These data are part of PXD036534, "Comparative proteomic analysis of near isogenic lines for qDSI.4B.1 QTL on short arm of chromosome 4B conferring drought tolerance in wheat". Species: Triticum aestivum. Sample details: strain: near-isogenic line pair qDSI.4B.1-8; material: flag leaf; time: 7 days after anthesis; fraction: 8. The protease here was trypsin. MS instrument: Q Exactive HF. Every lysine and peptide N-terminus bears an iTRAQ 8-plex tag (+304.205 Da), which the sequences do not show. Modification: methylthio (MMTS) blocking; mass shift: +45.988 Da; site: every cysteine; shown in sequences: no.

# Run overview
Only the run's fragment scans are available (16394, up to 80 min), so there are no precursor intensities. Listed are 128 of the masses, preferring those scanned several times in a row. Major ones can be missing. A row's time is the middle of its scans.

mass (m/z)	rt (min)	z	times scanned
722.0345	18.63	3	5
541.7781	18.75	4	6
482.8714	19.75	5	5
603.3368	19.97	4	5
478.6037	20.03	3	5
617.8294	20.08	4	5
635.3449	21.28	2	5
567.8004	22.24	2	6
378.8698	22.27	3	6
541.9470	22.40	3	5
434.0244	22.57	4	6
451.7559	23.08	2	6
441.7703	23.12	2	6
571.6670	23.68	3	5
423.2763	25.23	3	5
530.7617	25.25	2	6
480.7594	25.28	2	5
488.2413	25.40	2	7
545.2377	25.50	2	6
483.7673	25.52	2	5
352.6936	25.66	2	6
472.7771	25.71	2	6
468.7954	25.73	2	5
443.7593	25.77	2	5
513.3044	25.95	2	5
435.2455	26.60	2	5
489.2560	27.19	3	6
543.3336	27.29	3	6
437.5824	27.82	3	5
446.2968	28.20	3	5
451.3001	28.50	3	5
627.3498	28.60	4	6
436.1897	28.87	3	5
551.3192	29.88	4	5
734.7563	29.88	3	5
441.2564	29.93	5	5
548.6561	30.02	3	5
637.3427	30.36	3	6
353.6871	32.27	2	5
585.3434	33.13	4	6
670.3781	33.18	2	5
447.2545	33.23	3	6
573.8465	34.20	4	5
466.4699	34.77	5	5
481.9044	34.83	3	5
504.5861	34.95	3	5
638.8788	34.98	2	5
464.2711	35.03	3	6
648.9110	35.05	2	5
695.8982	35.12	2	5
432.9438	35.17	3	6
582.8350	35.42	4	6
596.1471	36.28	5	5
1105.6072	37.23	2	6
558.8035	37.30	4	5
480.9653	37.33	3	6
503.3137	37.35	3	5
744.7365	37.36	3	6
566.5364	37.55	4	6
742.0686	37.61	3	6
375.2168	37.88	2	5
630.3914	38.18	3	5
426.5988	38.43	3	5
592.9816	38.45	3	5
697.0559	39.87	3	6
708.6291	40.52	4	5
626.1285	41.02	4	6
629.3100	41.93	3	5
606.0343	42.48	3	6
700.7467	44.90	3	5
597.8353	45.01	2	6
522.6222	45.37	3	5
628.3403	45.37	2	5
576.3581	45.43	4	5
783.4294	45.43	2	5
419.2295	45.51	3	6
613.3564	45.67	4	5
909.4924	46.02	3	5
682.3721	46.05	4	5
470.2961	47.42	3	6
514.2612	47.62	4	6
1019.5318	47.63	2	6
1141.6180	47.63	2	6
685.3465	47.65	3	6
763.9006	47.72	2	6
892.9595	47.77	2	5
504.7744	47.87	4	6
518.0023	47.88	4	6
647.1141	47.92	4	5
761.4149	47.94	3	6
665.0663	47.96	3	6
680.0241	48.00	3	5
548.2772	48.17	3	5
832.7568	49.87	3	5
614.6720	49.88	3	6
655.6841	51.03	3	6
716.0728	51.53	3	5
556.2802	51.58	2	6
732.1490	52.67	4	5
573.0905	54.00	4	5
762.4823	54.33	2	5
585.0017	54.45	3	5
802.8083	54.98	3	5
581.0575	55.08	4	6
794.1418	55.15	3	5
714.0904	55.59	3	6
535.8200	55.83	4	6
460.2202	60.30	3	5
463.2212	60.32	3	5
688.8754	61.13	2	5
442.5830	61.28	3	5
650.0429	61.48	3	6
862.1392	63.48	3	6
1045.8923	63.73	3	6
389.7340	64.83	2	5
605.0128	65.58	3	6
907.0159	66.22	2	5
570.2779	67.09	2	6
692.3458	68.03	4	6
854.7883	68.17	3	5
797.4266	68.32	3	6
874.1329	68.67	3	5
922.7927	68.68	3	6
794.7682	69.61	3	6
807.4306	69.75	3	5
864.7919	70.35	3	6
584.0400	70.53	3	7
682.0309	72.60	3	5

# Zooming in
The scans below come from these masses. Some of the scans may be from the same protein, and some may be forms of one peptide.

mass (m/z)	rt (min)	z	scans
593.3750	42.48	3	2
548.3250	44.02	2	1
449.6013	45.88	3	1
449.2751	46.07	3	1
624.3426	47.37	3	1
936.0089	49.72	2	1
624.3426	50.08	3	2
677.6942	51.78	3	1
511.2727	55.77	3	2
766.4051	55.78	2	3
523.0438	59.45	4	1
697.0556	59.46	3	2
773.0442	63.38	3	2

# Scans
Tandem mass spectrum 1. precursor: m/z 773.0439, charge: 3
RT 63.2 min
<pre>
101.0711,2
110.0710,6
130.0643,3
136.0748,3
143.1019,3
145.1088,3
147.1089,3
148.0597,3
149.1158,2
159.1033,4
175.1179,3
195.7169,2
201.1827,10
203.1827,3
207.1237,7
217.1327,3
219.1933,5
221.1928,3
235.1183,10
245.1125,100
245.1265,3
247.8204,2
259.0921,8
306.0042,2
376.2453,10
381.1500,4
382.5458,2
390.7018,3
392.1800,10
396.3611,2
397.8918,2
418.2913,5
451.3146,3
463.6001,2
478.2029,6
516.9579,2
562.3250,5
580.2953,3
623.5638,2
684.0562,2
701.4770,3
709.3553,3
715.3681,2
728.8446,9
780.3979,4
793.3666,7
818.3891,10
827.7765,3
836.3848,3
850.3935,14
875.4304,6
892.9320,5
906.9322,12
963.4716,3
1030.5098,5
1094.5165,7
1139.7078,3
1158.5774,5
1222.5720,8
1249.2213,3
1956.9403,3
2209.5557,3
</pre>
Suggested sequence: AWM(ox)AAQDQPHENLIFPE [0.99]
From: Photosystem II D2 protein (psbD, Q36814)
Peak annotations: 245.1125 [y2] | 850.3935 [b12^2] | 906.9322 [b13^2] | 392.1800 [y3] | 235.1183 [int. PH] | 376.2453 [b1] | 728.8446 [b10^2] | 1222.5720 [b8] | 1094.5165 [b7] | 793.3666 [b11^2] | 207.1237 [int. PH-CO] | 478.2029 [int. DQPH] | 110.0710 [Imm-H] | 1158.5774 [b8-CH4SO] | 562.3250 [b2] | 780.3979 [b4] | 381.1500 [int. HEN] | 245.1265 [int. FP] | 963.4716 [b14^2] | 709.3553 [b3] | 148.0597 [y1] | 217.1327 [int. FP-CO] | 101.0711 [Imm-Q] | 715.3681 [y6-NH3]

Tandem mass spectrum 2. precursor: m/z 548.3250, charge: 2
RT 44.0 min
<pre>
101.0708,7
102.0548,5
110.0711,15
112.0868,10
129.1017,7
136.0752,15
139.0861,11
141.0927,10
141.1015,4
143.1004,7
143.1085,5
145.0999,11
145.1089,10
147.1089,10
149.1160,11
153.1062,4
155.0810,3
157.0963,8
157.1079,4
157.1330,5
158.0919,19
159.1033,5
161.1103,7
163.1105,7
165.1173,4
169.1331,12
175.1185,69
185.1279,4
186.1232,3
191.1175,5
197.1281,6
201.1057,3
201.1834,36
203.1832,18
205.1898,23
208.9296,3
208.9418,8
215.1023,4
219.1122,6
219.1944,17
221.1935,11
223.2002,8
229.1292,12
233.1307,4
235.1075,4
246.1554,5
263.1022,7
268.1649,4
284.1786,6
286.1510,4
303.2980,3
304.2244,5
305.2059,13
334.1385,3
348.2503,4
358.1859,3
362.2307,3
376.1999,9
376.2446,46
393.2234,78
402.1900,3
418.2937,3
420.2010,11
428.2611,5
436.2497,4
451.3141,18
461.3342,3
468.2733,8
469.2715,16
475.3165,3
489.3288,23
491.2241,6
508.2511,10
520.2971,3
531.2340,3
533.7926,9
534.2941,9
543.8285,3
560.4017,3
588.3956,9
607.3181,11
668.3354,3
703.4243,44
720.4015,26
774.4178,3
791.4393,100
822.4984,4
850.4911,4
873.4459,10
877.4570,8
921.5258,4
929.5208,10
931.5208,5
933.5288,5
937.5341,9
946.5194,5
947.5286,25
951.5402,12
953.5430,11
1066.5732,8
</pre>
Suggested sequence: ALVDFAR [0.99]
From: chlorophyll(ide) b reductase (CFC21_060094, A0A9R1KFD3)
Peak annotations: 393.2234 [y3] | 175.1185 [y1] | 376.2446 [b1] | 703.4243 [b4] | 720.4015 [y6] | 489.3288 [b2] | 158.0919 [y1-NH3] | 229.1292 [y2-NH3] | 607.3181 [y5] | 508.2511 [y4] | 112.0868 [Imm-R-NH3] | 588.3956 [b3] | 376.1999 [y3-NH3] | 491.2241 [y4-NH3] | 246.1554 [y2] | 850.4911 [b5] | 348.2503 [a1] | 822.4984 [a5] | 921.5258 [b6] | 157.1079 [y1-H2O] | 461.3342 [a2] | 334.1385 [int. DFA] | 560.4017 [a3]

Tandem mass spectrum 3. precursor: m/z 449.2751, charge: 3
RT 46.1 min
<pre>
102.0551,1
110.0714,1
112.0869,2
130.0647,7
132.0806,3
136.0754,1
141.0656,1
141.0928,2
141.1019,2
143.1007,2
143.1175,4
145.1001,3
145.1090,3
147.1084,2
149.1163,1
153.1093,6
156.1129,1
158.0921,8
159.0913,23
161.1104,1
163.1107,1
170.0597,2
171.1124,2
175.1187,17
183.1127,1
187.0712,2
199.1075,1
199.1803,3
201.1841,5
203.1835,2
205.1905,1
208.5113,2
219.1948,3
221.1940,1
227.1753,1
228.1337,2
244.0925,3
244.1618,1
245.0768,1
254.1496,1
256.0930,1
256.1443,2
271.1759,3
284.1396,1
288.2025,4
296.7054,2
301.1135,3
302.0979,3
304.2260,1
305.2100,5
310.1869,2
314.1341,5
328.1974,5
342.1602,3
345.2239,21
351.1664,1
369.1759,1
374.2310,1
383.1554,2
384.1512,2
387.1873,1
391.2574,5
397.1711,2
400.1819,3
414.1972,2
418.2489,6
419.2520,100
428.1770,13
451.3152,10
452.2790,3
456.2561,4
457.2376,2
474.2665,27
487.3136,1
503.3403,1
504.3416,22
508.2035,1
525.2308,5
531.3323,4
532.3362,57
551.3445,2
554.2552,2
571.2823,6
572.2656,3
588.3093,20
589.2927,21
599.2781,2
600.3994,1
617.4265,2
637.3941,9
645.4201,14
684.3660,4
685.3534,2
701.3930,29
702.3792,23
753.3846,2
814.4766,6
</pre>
Suggested sequence: NILLNEGIR [0.99]
From: Photosystem II D2 protein (psbD, Q36814)
Peak annotations: 419.2520 [b1] | 532.3362 [b2] | 701.3930 [y6] | 474.2665 [y4] | 504.3416 [a2] | 345.2239 [y3] | 588.3093 [y5] | 175.1187 [y1] | 645.4201 [b3] | 158.0921 [y1-NH3] | 571.2823 [y5-NH3] | 814.4766 [y7] | 305.2100 [intact tag] | 391.2574 [a1] | 328.1974 [y3-NH3] | 143.1175 [int. GI-CO] | 684.3660 [y6-NH3] | 288.2025 [y2] | 456.2561 [y4-H2O] | 271.1759 [y2-NH3] | 199.1803 [int. IL-CO] | 244.0925 [int. NE] | 301.1135 [int. NEG] | 171.1124 [int. GI] | 617.4265 [a3] | 112.0869 [Imm-R-NH3] | 457.2376 [y4-NH3] | 228.1337 [int. LN] | 414.1972 [int. LNEG] | 187.0712 [int. EG] | 227.1753 [int. IL] | 102.0551 [Imm-E]

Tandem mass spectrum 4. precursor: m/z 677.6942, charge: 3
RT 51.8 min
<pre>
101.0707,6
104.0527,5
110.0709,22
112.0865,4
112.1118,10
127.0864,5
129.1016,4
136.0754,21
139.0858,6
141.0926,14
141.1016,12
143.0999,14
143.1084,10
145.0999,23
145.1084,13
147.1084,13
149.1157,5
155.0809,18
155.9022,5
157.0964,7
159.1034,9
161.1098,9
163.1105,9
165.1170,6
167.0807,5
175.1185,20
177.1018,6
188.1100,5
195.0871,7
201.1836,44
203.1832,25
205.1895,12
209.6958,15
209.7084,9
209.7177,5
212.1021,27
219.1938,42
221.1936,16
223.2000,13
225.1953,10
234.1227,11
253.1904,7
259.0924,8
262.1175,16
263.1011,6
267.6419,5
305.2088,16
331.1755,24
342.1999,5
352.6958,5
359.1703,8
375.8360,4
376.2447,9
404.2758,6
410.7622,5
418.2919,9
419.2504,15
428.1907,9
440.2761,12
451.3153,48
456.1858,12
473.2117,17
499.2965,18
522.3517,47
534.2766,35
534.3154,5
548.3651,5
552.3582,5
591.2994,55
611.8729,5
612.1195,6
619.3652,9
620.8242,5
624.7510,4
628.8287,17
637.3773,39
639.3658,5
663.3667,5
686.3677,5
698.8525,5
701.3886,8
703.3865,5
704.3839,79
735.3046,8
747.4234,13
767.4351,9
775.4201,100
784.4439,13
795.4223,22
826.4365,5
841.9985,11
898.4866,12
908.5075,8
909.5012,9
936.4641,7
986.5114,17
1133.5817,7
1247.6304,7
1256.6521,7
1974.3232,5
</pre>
Suggested sequence: NDGLAPGGFNFDAK [0.99]
From: Xylose isomerase (CAMPLR22A2D_LOCUS1025, A0A9R1EPH2)
Peak annotations: 775.4201 [b5] | 704.3839 [b4] | 591.2994 [b3] | 451.3153 [y1] | 522.3517 [y2] | 637.3773 [y3] | 534.2766 [b2] | 212.1021 [int. PGG] | 986.5114 [b8] | 628.8287 [y9^2] | 473.2117 [int. PGGFN] | 305.2088 [intact tag] | 262.1175 [int. GGF] | 419.2504 [b1] | 747.4234 [a5] | 784.4439 [y4] | 898.4866 [y5] | 619.3652 [y3-H2O] | 359.1703 [int. PGGF] | 1133.5817 [b9] | 1247.6304 [b10] | 1256.6521 [y9] | 686.3677 [b4-H2O]

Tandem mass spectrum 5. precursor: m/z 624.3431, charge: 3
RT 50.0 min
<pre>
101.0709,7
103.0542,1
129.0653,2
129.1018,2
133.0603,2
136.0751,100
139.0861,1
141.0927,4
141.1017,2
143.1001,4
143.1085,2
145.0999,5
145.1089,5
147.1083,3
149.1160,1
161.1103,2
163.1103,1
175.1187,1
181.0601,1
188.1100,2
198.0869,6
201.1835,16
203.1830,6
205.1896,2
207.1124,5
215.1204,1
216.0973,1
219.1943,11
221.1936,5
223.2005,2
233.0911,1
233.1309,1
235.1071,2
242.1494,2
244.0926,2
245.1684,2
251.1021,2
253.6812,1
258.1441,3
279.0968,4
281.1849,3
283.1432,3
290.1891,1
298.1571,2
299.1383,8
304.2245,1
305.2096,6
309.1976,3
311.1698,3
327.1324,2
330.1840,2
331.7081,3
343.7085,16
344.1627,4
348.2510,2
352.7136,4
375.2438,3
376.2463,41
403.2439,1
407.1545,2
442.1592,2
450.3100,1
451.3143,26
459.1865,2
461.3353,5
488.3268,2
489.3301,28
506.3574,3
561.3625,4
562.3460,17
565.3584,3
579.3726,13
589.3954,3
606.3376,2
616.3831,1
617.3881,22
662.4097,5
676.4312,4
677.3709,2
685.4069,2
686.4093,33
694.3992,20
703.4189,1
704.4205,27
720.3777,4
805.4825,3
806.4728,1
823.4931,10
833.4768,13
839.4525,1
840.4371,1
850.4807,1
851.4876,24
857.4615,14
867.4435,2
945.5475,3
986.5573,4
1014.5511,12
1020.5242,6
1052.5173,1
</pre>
Suggested sequence: ALQSFYYDQK [0.99]
From: PGR5-like protein 1A, chloroplastic (LOC123114448, A0A3B6LYY6)
Peak annotations: 136.0751 [Imm-Y] | 376.2463 [b1] | 686.4093 [b4-H2O] | 489.3301 [b2] | 704.4205 [b4] | 451.3143 [y1] | 851.4876 [b5] | 617.3881 [b3] | 694.3992 [y3] | 562.3460 [y2-NH3] | 857.4615 [y4] | 579.3726 [y2] | 833.4768 [b5-H2O] | 1014.5511 [b6] | 823.4931 [a5] | 299.1383 [int. YY-CO] | 101.0709 [Imm-Q] | 1020.5242 [y5] | 198.0869 [int. QS-H2O] | 305.2096 [intact tag] | 207.1124 [int. SF-CO] | 461.3353 [a2] | 561.3625 [y2-H2O] | 986.5573 [a6] | 279.0968 [int. YD] | 589.3954 [a3] | 348.2510 [a1] | 251.1021 [int. YD-CO] | 442.1592 [int. YYD] | 677.3709 [y3-NH3] | 244.0926 [int. DQ] | 327.1324 [int. YY] | 242.1494 [int. LQ] | 235.1071 [int. SF] | 407.1545 [int. YDQ] | 839.4525 [y4-H2O] | 290.1891 [y2^2] | 216.0973 [int. QS] | 840.4371 [y4-NH3]
Further peaks fit a co-eluting peptide: TAENFANFTGEQGYPGGK/4 at m/z 624.82, with 565.3584 [y3] | 606.3376 [b3] | 662.4097 [y4] | 720.3777 [b4] | 867.4435 [b5] | 1052.5173 [b7]

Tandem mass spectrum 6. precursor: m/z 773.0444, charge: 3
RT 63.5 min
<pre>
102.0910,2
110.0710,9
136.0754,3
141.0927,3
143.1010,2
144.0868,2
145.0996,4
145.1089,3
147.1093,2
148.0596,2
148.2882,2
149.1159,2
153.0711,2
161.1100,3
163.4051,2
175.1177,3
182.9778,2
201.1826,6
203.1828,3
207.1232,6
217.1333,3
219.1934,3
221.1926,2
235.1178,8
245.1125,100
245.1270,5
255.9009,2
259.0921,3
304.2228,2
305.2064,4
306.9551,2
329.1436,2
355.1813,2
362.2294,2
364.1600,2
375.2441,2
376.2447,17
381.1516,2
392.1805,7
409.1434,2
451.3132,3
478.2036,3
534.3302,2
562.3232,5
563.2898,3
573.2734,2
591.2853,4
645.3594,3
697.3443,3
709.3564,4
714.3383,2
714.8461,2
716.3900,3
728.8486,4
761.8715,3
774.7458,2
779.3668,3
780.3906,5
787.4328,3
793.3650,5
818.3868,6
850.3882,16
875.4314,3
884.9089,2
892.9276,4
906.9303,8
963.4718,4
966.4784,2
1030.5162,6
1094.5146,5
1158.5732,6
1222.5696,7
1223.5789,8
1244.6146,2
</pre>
The same precursor as scan 1 and at about the same time. Recurring here: that scan's b10^2, b11^2, b12^2, b13^2, b14^2, y1, y2 and y3.
Suggested sequence: AWM(ox)AAQDQPHENLIFPE [0.99]
From: Photosystem II D2 protein (psbD, Q36814)
Peak annotations: 245.1125 [y2] | 376.2447 [b1] | 850.3882 [b12^2] | 110.0710 [Imm-H] | 235.1178 [int. PH] | 1223.5789 [y10] | 906.9303 [b13^2] | 392.1805 [y3] | 1222.5696 [b8] | 1030.5162 [b7-CH4SO] | 207.1232 [int. PH-CO] | 1158.5732 [b8-CH4SO] | 793.3650 [b11^2] | 245.1270 [int. FP] | 1094.5146 [b7] | 780.3906 [b4] | 562.3232 [b2] | 963.4718 [b14^2] | 591.2853 [int. PHENL] | 709.3564 [b3] | 728.8486 [b10^2] | 645.3594 [b3-CH4SO] | 217.1333 [int. FP-CO] | 787.4328 [b5-CH4SO] | 478.2036 [int. DQPH] | 148.0596 [y1] | 534.3302 [a2] | 381.1516 [int. HEN] | 364.1600 [int. PHE]

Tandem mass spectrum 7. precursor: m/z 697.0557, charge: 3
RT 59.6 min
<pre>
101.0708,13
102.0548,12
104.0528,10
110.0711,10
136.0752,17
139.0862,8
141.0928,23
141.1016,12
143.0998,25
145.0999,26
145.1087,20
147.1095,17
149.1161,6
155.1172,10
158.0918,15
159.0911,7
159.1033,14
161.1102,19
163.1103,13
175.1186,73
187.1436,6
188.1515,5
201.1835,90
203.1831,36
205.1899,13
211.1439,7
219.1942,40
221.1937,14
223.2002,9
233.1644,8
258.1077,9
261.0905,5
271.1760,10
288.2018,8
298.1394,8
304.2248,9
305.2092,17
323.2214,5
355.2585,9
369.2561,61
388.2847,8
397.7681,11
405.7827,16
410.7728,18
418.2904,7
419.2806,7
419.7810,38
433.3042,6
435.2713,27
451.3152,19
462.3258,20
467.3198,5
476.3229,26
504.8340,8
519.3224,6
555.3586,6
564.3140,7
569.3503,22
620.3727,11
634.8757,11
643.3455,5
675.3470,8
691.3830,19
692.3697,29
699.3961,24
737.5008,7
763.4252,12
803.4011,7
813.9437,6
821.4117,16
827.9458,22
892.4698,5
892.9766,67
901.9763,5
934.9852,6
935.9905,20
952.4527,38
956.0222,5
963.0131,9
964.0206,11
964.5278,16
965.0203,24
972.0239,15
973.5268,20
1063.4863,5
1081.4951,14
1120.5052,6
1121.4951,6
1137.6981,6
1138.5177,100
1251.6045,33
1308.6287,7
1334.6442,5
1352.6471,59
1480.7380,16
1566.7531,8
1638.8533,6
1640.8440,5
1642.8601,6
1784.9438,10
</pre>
Suggested sequence: KTIGEMEQEFLR [0.99]
From: PGR5-like protein 1A, chloroplastic (LOC123114448, A0A3B6LYY6)
Peak annotations: 1138.5177 [y9] | 175.1186 [y1] | 892.9766 [b10-NH3^2] | 369.2561 [b1^2] | 1352.6471 [y11] | 419.7810 [b2^2] | 952.4527 [y7] | 1251.6045 [y10] | 692.3697 [y5] | 435.2713 [y3] | 476.3229 [b3^2] | 699.3961 [b7^2] | 827.9458 [b9^2] | 569.3503 [b5^2] | 691.3830 [precursor-NH3^3] | 410.7728 [b2-H2O^2] | 305.2092 [intact tag] | 821.4117 [y6] | 158.0918 [y1-NH3] | 1081.4951 [y8] | 101.0708 [Imm-Q] | 102.0548 [Imm-E] | 763.4252 [b8^2] | 634.8757 [b6^2] | 271.1760 [y2-NH3] | 1784.9438 [b10-NH3] | 104.0528 [Imm-M] | 258.1077 [int. EQ] | 504.8340 [b4^2] | 675.3470 [y5-NH3] | 288.2018 [y2] | 737.5008 [b1] | 803.4011 [y6-H2O] | 564.3140 [y4] | 1121.4951 [y9-NH3] | 1137.6981 [b5] | 1120.5052 [y9-H2O] | 1063.4863 [y8-H2O] | 1334.6442 [y11-H2O] | 467.3198 [b3-H2O^2] | 892.4698 [b10-H2O^2] | 261.0905 [int. EM]

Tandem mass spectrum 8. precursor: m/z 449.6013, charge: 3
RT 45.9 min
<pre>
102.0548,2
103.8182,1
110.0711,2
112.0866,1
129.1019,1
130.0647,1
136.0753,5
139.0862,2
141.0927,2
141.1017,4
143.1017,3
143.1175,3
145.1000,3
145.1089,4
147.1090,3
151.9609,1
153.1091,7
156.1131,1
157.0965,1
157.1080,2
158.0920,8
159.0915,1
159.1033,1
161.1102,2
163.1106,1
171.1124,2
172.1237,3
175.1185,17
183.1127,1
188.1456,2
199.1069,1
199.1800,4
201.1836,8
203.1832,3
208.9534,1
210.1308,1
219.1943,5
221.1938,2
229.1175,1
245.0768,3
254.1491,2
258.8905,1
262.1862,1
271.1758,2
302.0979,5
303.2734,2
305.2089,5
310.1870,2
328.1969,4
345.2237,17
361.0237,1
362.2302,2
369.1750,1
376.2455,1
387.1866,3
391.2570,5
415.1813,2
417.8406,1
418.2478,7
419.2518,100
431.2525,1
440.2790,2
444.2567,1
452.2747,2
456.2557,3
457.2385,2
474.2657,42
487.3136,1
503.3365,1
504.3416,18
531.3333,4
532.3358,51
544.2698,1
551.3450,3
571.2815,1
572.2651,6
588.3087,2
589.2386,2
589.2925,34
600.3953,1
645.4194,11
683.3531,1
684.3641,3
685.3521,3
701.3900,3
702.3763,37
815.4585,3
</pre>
Compared with scan 3, the neutral mass is about 0.98 Da heavier. Shared peaks include scan 3's b1, b2, b3, y1, y3 and y4. Shifted by that mass: scan 3's y5 to 589.2925, y6 to 702.3763, y7 to 815.4585.
Suggested sequence: NILLN(deam)EGIR [0.99]
From: Photosystem II D2 protein (psbD, Q36814)
Peak annotations: 419.2518 [b1] | 532.3358 [b2] | 474.2657 [y4] | 702.3763 [y6] | 589.2925 [y5] | 504.3416 [a2] | 345.2237 [y3] | 175.1185 [y1] | 645.4194 [b3] | 158.0920 [y1-NH3] | 572.2651 [y5-NH3] | 302.0979 [int. N(deam)EG] | 391.2570 [a1] | 328.1969 [y3-NH3] | 456.2557 [y4-H2O] | 815.4585 [y7] | 143.1175 [int. GI-CO] | 245.0768 [int. N(deam)E] | 685.3521 [y6-NH3] | 684.3641 [y6-H2O] | 271.1758 [y2-NH3] | 171.1124 [int. GI] | 102.0548 [Imm-E] | 457.2385 [y4-NH3] | 415.1813 [int. LN(deam)EG] | 157.1080 [y1-H2O] | 310.1870 [y8^3] | 229.1175 [int. LN(deam)] | 112.0866 [Imm-R-NH3] | 571.2815 [y5-H2O]

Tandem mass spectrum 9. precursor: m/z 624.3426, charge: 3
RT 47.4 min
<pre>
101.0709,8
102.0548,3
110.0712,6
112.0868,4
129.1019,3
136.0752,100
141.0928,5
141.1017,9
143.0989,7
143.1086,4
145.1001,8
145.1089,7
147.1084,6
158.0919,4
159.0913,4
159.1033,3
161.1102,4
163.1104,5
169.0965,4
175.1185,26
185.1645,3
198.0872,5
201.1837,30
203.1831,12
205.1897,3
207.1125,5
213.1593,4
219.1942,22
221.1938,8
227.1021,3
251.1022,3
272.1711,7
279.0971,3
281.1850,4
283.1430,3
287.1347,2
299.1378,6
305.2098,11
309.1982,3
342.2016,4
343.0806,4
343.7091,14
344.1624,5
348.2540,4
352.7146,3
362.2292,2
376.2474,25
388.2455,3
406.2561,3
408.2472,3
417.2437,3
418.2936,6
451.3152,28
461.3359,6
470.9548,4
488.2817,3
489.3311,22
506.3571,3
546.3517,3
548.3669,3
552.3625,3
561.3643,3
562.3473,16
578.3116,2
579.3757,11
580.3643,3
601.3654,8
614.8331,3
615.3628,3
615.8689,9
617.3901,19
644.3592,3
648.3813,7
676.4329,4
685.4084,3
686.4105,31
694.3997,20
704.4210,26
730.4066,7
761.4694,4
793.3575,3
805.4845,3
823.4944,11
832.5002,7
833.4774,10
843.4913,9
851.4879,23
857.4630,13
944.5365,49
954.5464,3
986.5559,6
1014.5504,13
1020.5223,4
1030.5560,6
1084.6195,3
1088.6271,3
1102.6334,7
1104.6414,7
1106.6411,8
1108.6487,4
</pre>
Same precursor as scan 5, but 3 min earlier. Shared peaks include that scan's b4, b5, b6, y1, y2, y3, y4 and y5.
Suggested sequence: ALQSFYYDQK [0.99]
From: PGR5-like protein 1A, chloroplastic (LOC123114448, A0A3B6LYY6)
Peak annotations: 136.0752 [Imm-Y] | 686.4105 [b4-H2O] | 451.3152 [y1] | 704.4210 [b4] | 376.2474 [b1] | 851.4879 [b5] | 489.3311 [b2] | 694.3997 [y3] | 617.3901 [b3] | 562.3473 [y2-NH3] | 857.4630 [y4] | 1014.5504 [b6] | 305.2098 [intact tag] | 579.3757 [y2] | 823.4944 [a5] | 833.4774 [b5-H2O] | 101.0709 [Imm-Q] | 461.3359 [a2] | 986.5559 [a6] | 1020.5223 [y5] | 348.2540 [a1] | 561.3643 [y2-H2O] | 279.0971 [int. YD] | 251.1022 [int. YD-CO]
Further peaks fit a co-eluting peptide: TLELALER/2 at m/z 624.88, with 175.1185 [y1] | 417.2437 [y3] | 488.2817 [y4] | 601.3654 [y5] | 648.3813 [b3] | 730.4066 [y6] | 761.4694 [b4] | 832.5002 [b5] | 843.4913 [y7]

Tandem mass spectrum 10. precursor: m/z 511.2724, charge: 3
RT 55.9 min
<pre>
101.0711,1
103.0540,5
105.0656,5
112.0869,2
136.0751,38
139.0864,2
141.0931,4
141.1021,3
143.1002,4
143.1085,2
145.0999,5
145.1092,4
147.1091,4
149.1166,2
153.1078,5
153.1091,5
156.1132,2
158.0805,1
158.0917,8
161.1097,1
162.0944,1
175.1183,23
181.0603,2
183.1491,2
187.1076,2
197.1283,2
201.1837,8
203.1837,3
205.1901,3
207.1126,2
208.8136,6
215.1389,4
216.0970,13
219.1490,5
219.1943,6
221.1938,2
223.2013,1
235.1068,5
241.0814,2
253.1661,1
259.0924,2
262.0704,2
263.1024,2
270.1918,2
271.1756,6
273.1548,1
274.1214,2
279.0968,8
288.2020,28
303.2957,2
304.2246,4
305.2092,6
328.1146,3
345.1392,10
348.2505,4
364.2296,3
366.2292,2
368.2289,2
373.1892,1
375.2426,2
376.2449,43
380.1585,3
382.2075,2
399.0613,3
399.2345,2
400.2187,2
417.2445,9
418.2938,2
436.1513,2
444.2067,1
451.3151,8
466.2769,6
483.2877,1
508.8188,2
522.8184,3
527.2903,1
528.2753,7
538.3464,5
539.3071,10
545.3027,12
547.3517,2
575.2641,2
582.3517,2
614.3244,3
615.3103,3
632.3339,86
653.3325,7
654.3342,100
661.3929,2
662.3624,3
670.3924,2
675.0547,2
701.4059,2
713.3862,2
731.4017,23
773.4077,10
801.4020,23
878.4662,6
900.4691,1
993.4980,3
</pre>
Suggested sequence: AYDFVSQEIR [0.99]
From: Photosystem II D2 protein (psbD, Q36814)
Peak annotations: 654.3342 [b3] | 632.3339 [y5] | 376.2449 [b1] | 136.0751 [Imm-Y] | 288.2020 [y2] | 801.4020 [b4] | 731.4017 [y6] | 175.1183 [y1] | 216.0970 [int. SQ] | 545.3027 [y4] | 539.3071 [b2] | 345.1392 [int. SQE] | 773.4077 [a4] | 417.2445 [y3] | 158.0917 [y1-NH3] | 279.0968 [int. YD] | 528.2753 [y4-NH3] | 271.1756 [y2-NH3] | 305.2092 [intact tag] | 878.4662 [y7] | 235.1068 [int. DF-CO] | 348.2505 [a1] | 993.4980 [y8] | 614.3244 [y5-H2O] | 615.3103 [y5-NH3] | 270.1918 [y2-H2O] | 399.2345 [y3-H2O] | 400.2187 [y3-NH3] | 263.1024 [int. DF] | 112.0869 [Imm-R-NH3] | 713.3862 [y6-H2O] | 187.1076 [int. VS] | 527.2903 [y4-H2O] | 900.4691 [b5] | 101.0711 [Imm-Q] | 273.1548 [y4^2] | 444.2067 [int. VSQE]

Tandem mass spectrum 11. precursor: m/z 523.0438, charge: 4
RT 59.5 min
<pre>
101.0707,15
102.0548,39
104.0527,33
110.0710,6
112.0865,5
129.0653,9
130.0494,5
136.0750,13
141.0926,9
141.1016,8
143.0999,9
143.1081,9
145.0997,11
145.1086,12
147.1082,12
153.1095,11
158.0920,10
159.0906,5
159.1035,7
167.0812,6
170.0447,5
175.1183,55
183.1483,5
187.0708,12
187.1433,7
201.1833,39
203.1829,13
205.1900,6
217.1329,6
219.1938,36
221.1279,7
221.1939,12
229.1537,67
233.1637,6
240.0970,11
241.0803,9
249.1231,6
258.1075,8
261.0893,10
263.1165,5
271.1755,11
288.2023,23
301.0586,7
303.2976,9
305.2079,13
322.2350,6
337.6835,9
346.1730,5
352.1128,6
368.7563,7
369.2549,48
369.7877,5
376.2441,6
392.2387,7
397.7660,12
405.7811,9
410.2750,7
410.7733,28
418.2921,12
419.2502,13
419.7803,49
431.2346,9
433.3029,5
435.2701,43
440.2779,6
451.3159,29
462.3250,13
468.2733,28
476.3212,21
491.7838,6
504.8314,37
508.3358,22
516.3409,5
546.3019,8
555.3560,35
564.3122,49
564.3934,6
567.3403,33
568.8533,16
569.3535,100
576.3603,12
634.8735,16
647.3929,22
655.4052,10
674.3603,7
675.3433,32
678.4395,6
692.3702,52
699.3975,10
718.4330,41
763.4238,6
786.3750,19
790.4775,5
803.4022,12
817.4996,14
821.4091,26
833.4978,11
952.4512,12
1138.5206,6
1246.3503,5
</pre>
Same neutral mass as scan 7, at another charge and at about the same time. Recurring here: scan 7's y1, y2, y3, y4, y5, y6, y7 and y9.
Suggested sequence: KTIGEMEQEFLR [0.99]
From: PGR5-like protein 1A, chloroplastic (LOC123114448, A0A3B6LYY6)
Peak annotations: 569.3535 [b5^2] | 175.1183 [y1] | 692.3702 [y5] | 419.7803 [b2^2] | 564.3122 [y4] | 369.2549 [b1^2] | 435.2701 [y3] | 102.0548 [Imm-E] | 504.8314 [b4^2] | 104.0527 [Imm-M] | 675.3433 [y5-NH3] | 410.7733 [b2-H2O^2] | 821.4091 [y6] | 288.2023 [y2] | 476.3212 [b3^2] | 634.8735 [b6^2] | 101.0707 [Imm-Q] | 187.0708 [int. GE] | 952.4512 [y7] | 803.4022 [y6-H2O] | 240.0970 [int. EQ-H2O] | 271.1755 [y2-NH3] | 261.0893 [int. EM] | 158.0920 [y1-NH3] | 699.3975 [b7^2] | 337.6835 [y5-H2O^2] | 258.1075 [int. EQ] | 546.3019 [y4-H2O] | 674.3603 [y5-H2O] | 763.4238 [b8^2] | 1138.5206 [y9] | 112.0865 [Imm-R-NH3]

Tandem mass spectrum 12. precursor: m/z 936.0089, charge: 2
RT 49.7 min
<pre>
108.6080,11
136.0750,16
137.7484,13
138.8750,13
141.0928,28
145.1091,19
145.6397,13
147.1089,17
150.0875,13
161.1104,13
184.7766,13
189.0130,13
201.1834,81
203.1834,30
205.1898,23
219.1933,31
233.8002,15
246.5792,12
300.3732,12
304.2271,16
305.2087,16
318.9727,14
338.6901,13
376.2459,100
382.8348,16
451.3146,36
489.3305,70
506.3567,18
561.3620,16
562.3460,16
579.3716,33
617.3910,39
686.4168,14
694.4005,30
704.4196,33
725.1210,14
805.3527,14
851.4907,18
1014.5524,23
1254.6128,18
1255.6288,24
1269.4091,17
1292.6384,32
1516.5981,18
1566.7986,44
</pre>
The same neutral mass as scan 9, at another charge, but 2 min later. Shared peaks include scan 9's b2, b3, b4, b5, b6, y1, y2 and y3.
Suggested sequence: ALQSFYYDQK [0.99]
From: PGR5-like protein 1A, chloroplastic (LOC123114448, A0A3B6LYY6)
Peak annotations: 376.2459 [b1] | 489.3305 [b2] | 617.3910 [b3] | 451.3146 [y1] | 704.4196 [b4] | 579.3716 [y2] | 1292.6384 [b8] | 694.4005 [y3] | 1014.5524 [b6] | 1254.6128 [y7] | 851.4907 [b5] | 562.3460 [y2-NH3] | 561.3620 [y2-H2O] | 136.0750 [Imm-Y] | 305.2087 [intact tag] | 686.4168 [b4-H2O]

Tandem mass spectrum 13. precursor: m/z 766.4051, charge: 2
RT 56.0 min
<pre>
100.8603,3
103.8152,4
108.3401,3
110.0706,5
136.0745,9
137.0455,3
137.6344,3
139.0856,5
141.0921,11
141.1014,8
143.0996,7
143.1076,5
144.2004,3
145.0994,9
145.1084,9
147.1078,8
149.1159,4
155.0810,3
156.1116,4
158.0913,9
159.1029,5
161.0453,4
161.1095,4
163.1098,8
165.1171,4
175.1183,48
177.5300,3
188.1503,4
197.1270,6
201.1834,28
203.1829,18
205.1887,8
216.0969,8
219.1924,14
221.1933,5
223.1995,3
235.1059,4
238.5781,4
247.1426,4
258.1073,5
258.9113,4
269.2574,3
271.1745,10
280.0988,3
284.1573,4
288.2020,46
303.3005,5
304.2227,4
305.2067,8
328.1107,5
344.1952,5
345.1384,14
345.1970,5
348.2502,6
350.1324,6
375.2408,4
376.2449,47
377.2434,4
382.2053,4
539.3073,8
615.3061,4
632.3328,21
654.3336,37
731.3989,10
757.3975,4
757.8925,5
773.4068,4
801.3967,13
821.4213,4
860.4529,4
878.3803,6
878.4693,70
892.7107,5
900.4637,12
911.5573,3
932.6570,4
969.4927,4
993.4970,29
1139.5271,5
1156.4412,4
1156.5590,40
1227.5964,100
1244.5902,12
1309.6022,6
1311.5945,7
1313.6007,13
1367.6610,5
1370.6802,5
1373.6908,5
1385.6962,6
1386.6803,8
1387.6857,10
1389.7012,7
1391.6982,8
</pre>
The same neutral mass as scan 10, in a different charge state and at about the same time. Shared peaks include that scan's b4, b5, y1, y2, y5, y6, y7 and y8.
Suggested sequence: AYDFVSQEIR [0.99]
From: Photosystem II D2 protein (psbD, Q36814)
Peak annotations: 1227.5964 [b8-NH3] | 878.4693 [y7] | 175.1183 [y1] | 376.2449 [b1] | 288.2020 [y2] | 1156.5590 [y9] | 654.3336 [b3] | 993.4970 [y8] | 632.3328 [y5] | 345.1384 [int. SQE] | 801.3967 [b4] | 900.4637 [b5] | 1244.5902 [b8] | 731.3989 [y6] | 271.1745 [y2-NH3] | 136.0745 [Imm-Y] | 158.0913 [y1-NH3] | 216.0969 [int. SQ] | 539.3073 [b2] | 348.2502 [a1] | 757.8925 [precursor-NH3^2] | 1139.5271 [y9-NH3] | 258.1073 [int. QE] | 757.3975 [precursor-H2O^2] | 969.4927 [b6-H2O] | 773.4068 [a4] | 860.4529 [y7-H2O] | 615.3061 [y5-NH3] | 247.1426 [int. FV]

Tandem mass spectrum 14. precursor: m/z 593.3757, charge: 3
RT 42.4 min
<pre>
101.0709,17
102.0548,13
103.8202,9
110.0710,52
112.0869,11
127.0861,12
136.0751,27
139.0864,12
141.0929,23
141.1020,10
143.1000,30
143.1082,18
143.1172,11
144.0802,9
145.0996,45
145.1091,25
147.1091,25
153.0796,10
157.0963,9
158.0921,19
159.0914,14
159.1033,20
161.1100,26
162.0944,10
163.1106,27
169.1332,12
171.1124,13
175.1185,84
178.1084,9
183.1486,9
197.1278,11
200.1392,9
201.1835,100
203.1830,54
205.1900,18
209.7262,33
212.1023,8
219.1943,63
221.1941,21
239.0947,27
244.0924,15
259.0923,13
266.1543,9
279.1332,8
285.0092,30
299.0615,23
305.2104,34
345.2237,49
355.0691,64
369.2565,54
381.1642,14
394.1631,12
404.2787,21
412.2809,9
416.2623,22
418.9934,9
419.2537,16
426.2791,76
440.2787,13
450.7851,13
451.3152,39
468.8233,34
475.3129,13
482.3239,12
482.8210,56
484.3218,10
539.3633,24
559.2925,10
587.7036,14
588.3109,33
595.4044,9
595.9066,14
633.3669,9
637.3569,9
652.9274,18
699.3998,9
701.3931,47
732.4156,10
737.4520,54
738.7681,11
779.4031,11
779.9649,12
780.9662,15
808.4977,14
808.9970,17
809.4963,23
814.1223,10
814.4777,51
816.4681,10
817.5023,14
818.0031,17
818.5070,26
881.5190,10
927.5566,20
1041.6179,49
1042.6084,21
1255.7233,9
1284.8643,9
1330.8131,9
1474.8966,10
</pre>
Compared with scan 3, the neutral mass is about 432.30 Da heavier. The peaks in common include scan 3's y1, y3, y5, y6 and y7.
Suggested sequence: KNILLNEGIR [0.99]
From: Photosystem II D2 protein (psbD, Q36814)
Peak annotations: 175.1185 [y1] | 426.2791 [b2^2] | 482.8210 [b3^2] | 737.4520 [b8-NH3^2] | 369.2565 [b1^2] | 814.4777 [y7] | 345.2237 [y3] | 701.3931 [y6] | 305.2104 [intact tag] | 588.3109 [y5] | 539.3633 [b4^2] | 927.5566 [y8] | 158.0921 [y1-NH3] | 652.9274 [b6^2] | 595.9066 [b5^2] | 587.7036 [precursor-NH3^3] | 102.0548 [Imm-E] | 112.0869 [Imm-R-NH3]

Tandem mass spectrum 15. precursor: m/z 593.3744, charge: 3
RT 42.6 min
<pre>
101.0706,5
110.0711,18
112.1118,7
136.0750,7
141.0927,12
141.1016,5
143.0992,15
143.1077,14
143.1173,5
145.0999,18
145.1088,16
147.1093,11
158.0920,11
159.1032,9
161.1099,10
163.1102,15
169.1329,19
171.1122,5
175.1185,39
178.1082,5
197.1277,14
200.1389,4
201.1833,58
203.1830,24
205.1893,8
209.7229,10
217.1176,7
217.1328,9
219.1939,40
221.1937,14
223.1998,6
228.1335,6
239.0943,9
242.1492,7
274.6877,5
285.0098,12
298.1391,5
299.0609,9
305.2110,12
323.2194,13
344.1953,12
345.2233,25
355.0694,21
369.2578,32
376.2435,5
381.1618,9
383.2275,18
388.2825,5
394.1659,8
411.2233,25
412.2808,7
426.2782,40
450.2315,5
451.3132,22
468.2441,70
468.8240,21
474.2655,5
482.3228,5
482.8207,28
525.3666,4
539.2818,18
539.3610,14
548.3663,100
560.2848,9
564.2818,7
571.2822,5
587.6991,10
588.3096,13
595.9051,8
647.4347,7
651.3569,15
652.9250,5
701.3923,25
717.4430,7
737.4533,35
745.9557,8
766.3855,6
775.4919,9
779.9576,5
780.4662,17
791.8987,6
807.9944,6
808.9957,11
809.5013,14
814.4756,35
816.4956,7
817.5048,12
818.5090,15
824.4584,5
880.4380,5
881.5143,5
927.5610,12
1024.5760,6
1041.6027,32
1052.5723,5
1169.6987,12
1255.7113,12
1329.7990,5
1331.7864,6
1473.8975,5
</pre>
Same precursor as scan 14 and at about the same time. The peaks in common include scan 14's b5^2, b6^2, y1, y3, y5, y6, y7 and y8.
Suggested sequence: KNILLNEGIR [0.99]
From: Photosystem II D2 protein (psbD, Q36814)
Peak annotations: 426.2782 [b2^2] | 175.1185 [y1] | 737.4533 [b8-NH3^2] | 814.4756 [y7] | 369.2578 [b1^2] | 1041.6027 [y9] | 482.8207 [b3^2] | 701.3923 [y6] | 345.2233 [y3] | 539.3610 [b4^2] | 588.3096 [y5] | 927.5610 [y8] | 305.2110 [intact tag] | 158.0920 [y1-NH3] | 587.6991 [precursor-NH3^3] | 595.9051 [b5^2] | 745.9557 [b8^2] | 717.4430 [b7^2] | 1024.5760 [y9-NH3] | 652.9250 [b6^2] | 571.2822 [y5-NH3] | 1473.8975 [b8-NH3] | 474.2655 [y4]

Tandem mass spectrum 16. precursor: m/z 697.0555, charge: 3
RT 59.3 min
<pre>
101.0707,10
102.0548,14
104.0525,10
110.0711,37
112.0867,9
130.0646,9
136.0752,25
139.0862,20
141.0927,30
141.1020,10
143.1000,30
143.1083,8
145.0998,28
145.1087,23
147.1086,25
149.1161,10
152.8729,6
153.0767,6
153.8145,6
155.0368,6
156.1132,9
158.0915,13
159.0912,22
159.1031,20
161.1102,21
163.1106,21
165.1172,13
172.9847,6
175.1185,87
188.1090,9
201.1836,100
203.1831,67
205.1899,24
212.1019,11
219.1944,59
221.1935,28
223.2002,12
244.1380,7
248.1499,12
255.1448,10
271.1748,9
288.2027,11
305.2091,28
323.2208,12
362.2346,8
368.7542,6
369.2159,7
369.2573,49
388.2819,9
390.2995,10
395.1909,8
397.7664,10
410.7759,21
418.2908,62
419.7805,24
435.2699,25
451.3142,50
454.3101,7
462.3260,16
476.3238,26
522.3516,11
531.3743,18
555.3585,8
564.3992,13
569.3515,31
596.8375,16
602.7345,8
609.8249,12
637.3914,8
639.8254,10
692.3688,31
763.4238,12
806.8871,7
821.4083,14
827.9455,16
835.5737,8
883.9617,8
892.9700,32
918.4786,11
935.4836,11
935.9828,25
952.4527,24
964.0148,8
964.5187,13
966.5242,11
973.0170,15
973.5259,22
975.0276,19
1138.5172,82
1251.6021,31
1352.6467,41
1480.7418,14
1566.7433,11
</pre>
The same precursor as scan 7 and at about the same time. Recurring here: scan 7's y2, y3, y5, y6, y7, y9, y10 and y11.
Suggested sequence: KTIGEMEQEFLR [0.99]
From: PGR5-like protein 1A, chloroplastic (LOC123114448, A0A3B6LYY6)
Peak annotations: 175.1185 [y1] | 1138.5172 [y9] | 369.2573 [b1^2] | 1352.6467 [y11] | 892.9700 [b10-NH3^2] | 692.3688 [y5] | 569.3515 [b5^2] | 1251.6021 [y10] | 305.2091 [intact tag] | 476.3238 [b3^2] | 435.2699 [y3] | 952.4527 [y7] | 419.7805 [b2^2] | 410.7759 [b2-H2O^2] | 827.9455 [b9^2] | 102.0548 [Imm-E] | 821.4083 [y6] | 158.0915 [y1-NH3] | 763.4238 [b8^2] | 288.2027 [y2] | 104.0525 [Imm-M] | 101.0707 [Imm-Q] | 271.1748 [y2-NH3] | 112.0867 [Imm-R-NH3]

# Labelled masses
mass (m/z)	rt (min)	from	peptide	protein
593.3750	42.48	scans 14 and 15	KNILLNEGIR	psbD
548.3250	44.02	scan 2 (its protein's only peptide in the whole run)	ALVDFAR	chlorophyll(ide) b reductase (A0A9R1KFD3) (rests on one peptide)
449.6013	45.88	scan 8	NILLN(deam)EGIR	psbD
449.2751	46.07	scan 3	NILLNEGIR	psbD
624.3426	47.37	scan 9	ALQSFYYDQK	PGR5-like protein 1A, chloroplastic (A0A3B6LYY6)
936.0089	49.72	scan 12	ALQSFYYDQK	PGR5-like protein 1A, chloroplastic (A0A3B6LYY6)
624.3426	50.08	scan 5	ALQSFYYDQK	PGR5-like protein 1A, chloroplastic (A0A3B6LYY6)
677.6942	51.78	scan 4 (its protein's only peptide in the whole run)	NDGLAPGGFNFDAK	Xylose isomerase (A0A9R1EPH2) (rests on one peptide)
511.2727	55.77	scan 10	AYDFVSQEIR	psbD
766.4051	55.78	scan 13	AYDFVSQEIR	psbD
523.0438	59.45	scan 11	KTIGEMEQEFLR	PGR5-like protein 1A, chloroplastic (A0A3B6LYY6)
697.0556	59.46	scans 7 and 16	KTIGEMEQEFLR	PGR5-like protein 1A, chloroplastic (A0A3B6LYY6)
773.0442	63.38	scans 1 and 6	AWM(ox)AAQDQPHENLIFPE	psbD

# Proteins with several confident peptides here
- Scans 1, 3, 6, 8, 10, 13, 14 and 15: 4 peptides of Photosystem II D2 protein (psbD, Q36814). These scans cover residues 296-305 and 318-344 of its 353 residues.
- Scans 5, 7, 9, 11, 12 and 16: 2 peptides of PGR5-like protein 1A, chloroplastic (LOC123114448, A0A3B6LYY6). These scans cover residues 95-116 of its 325 residues.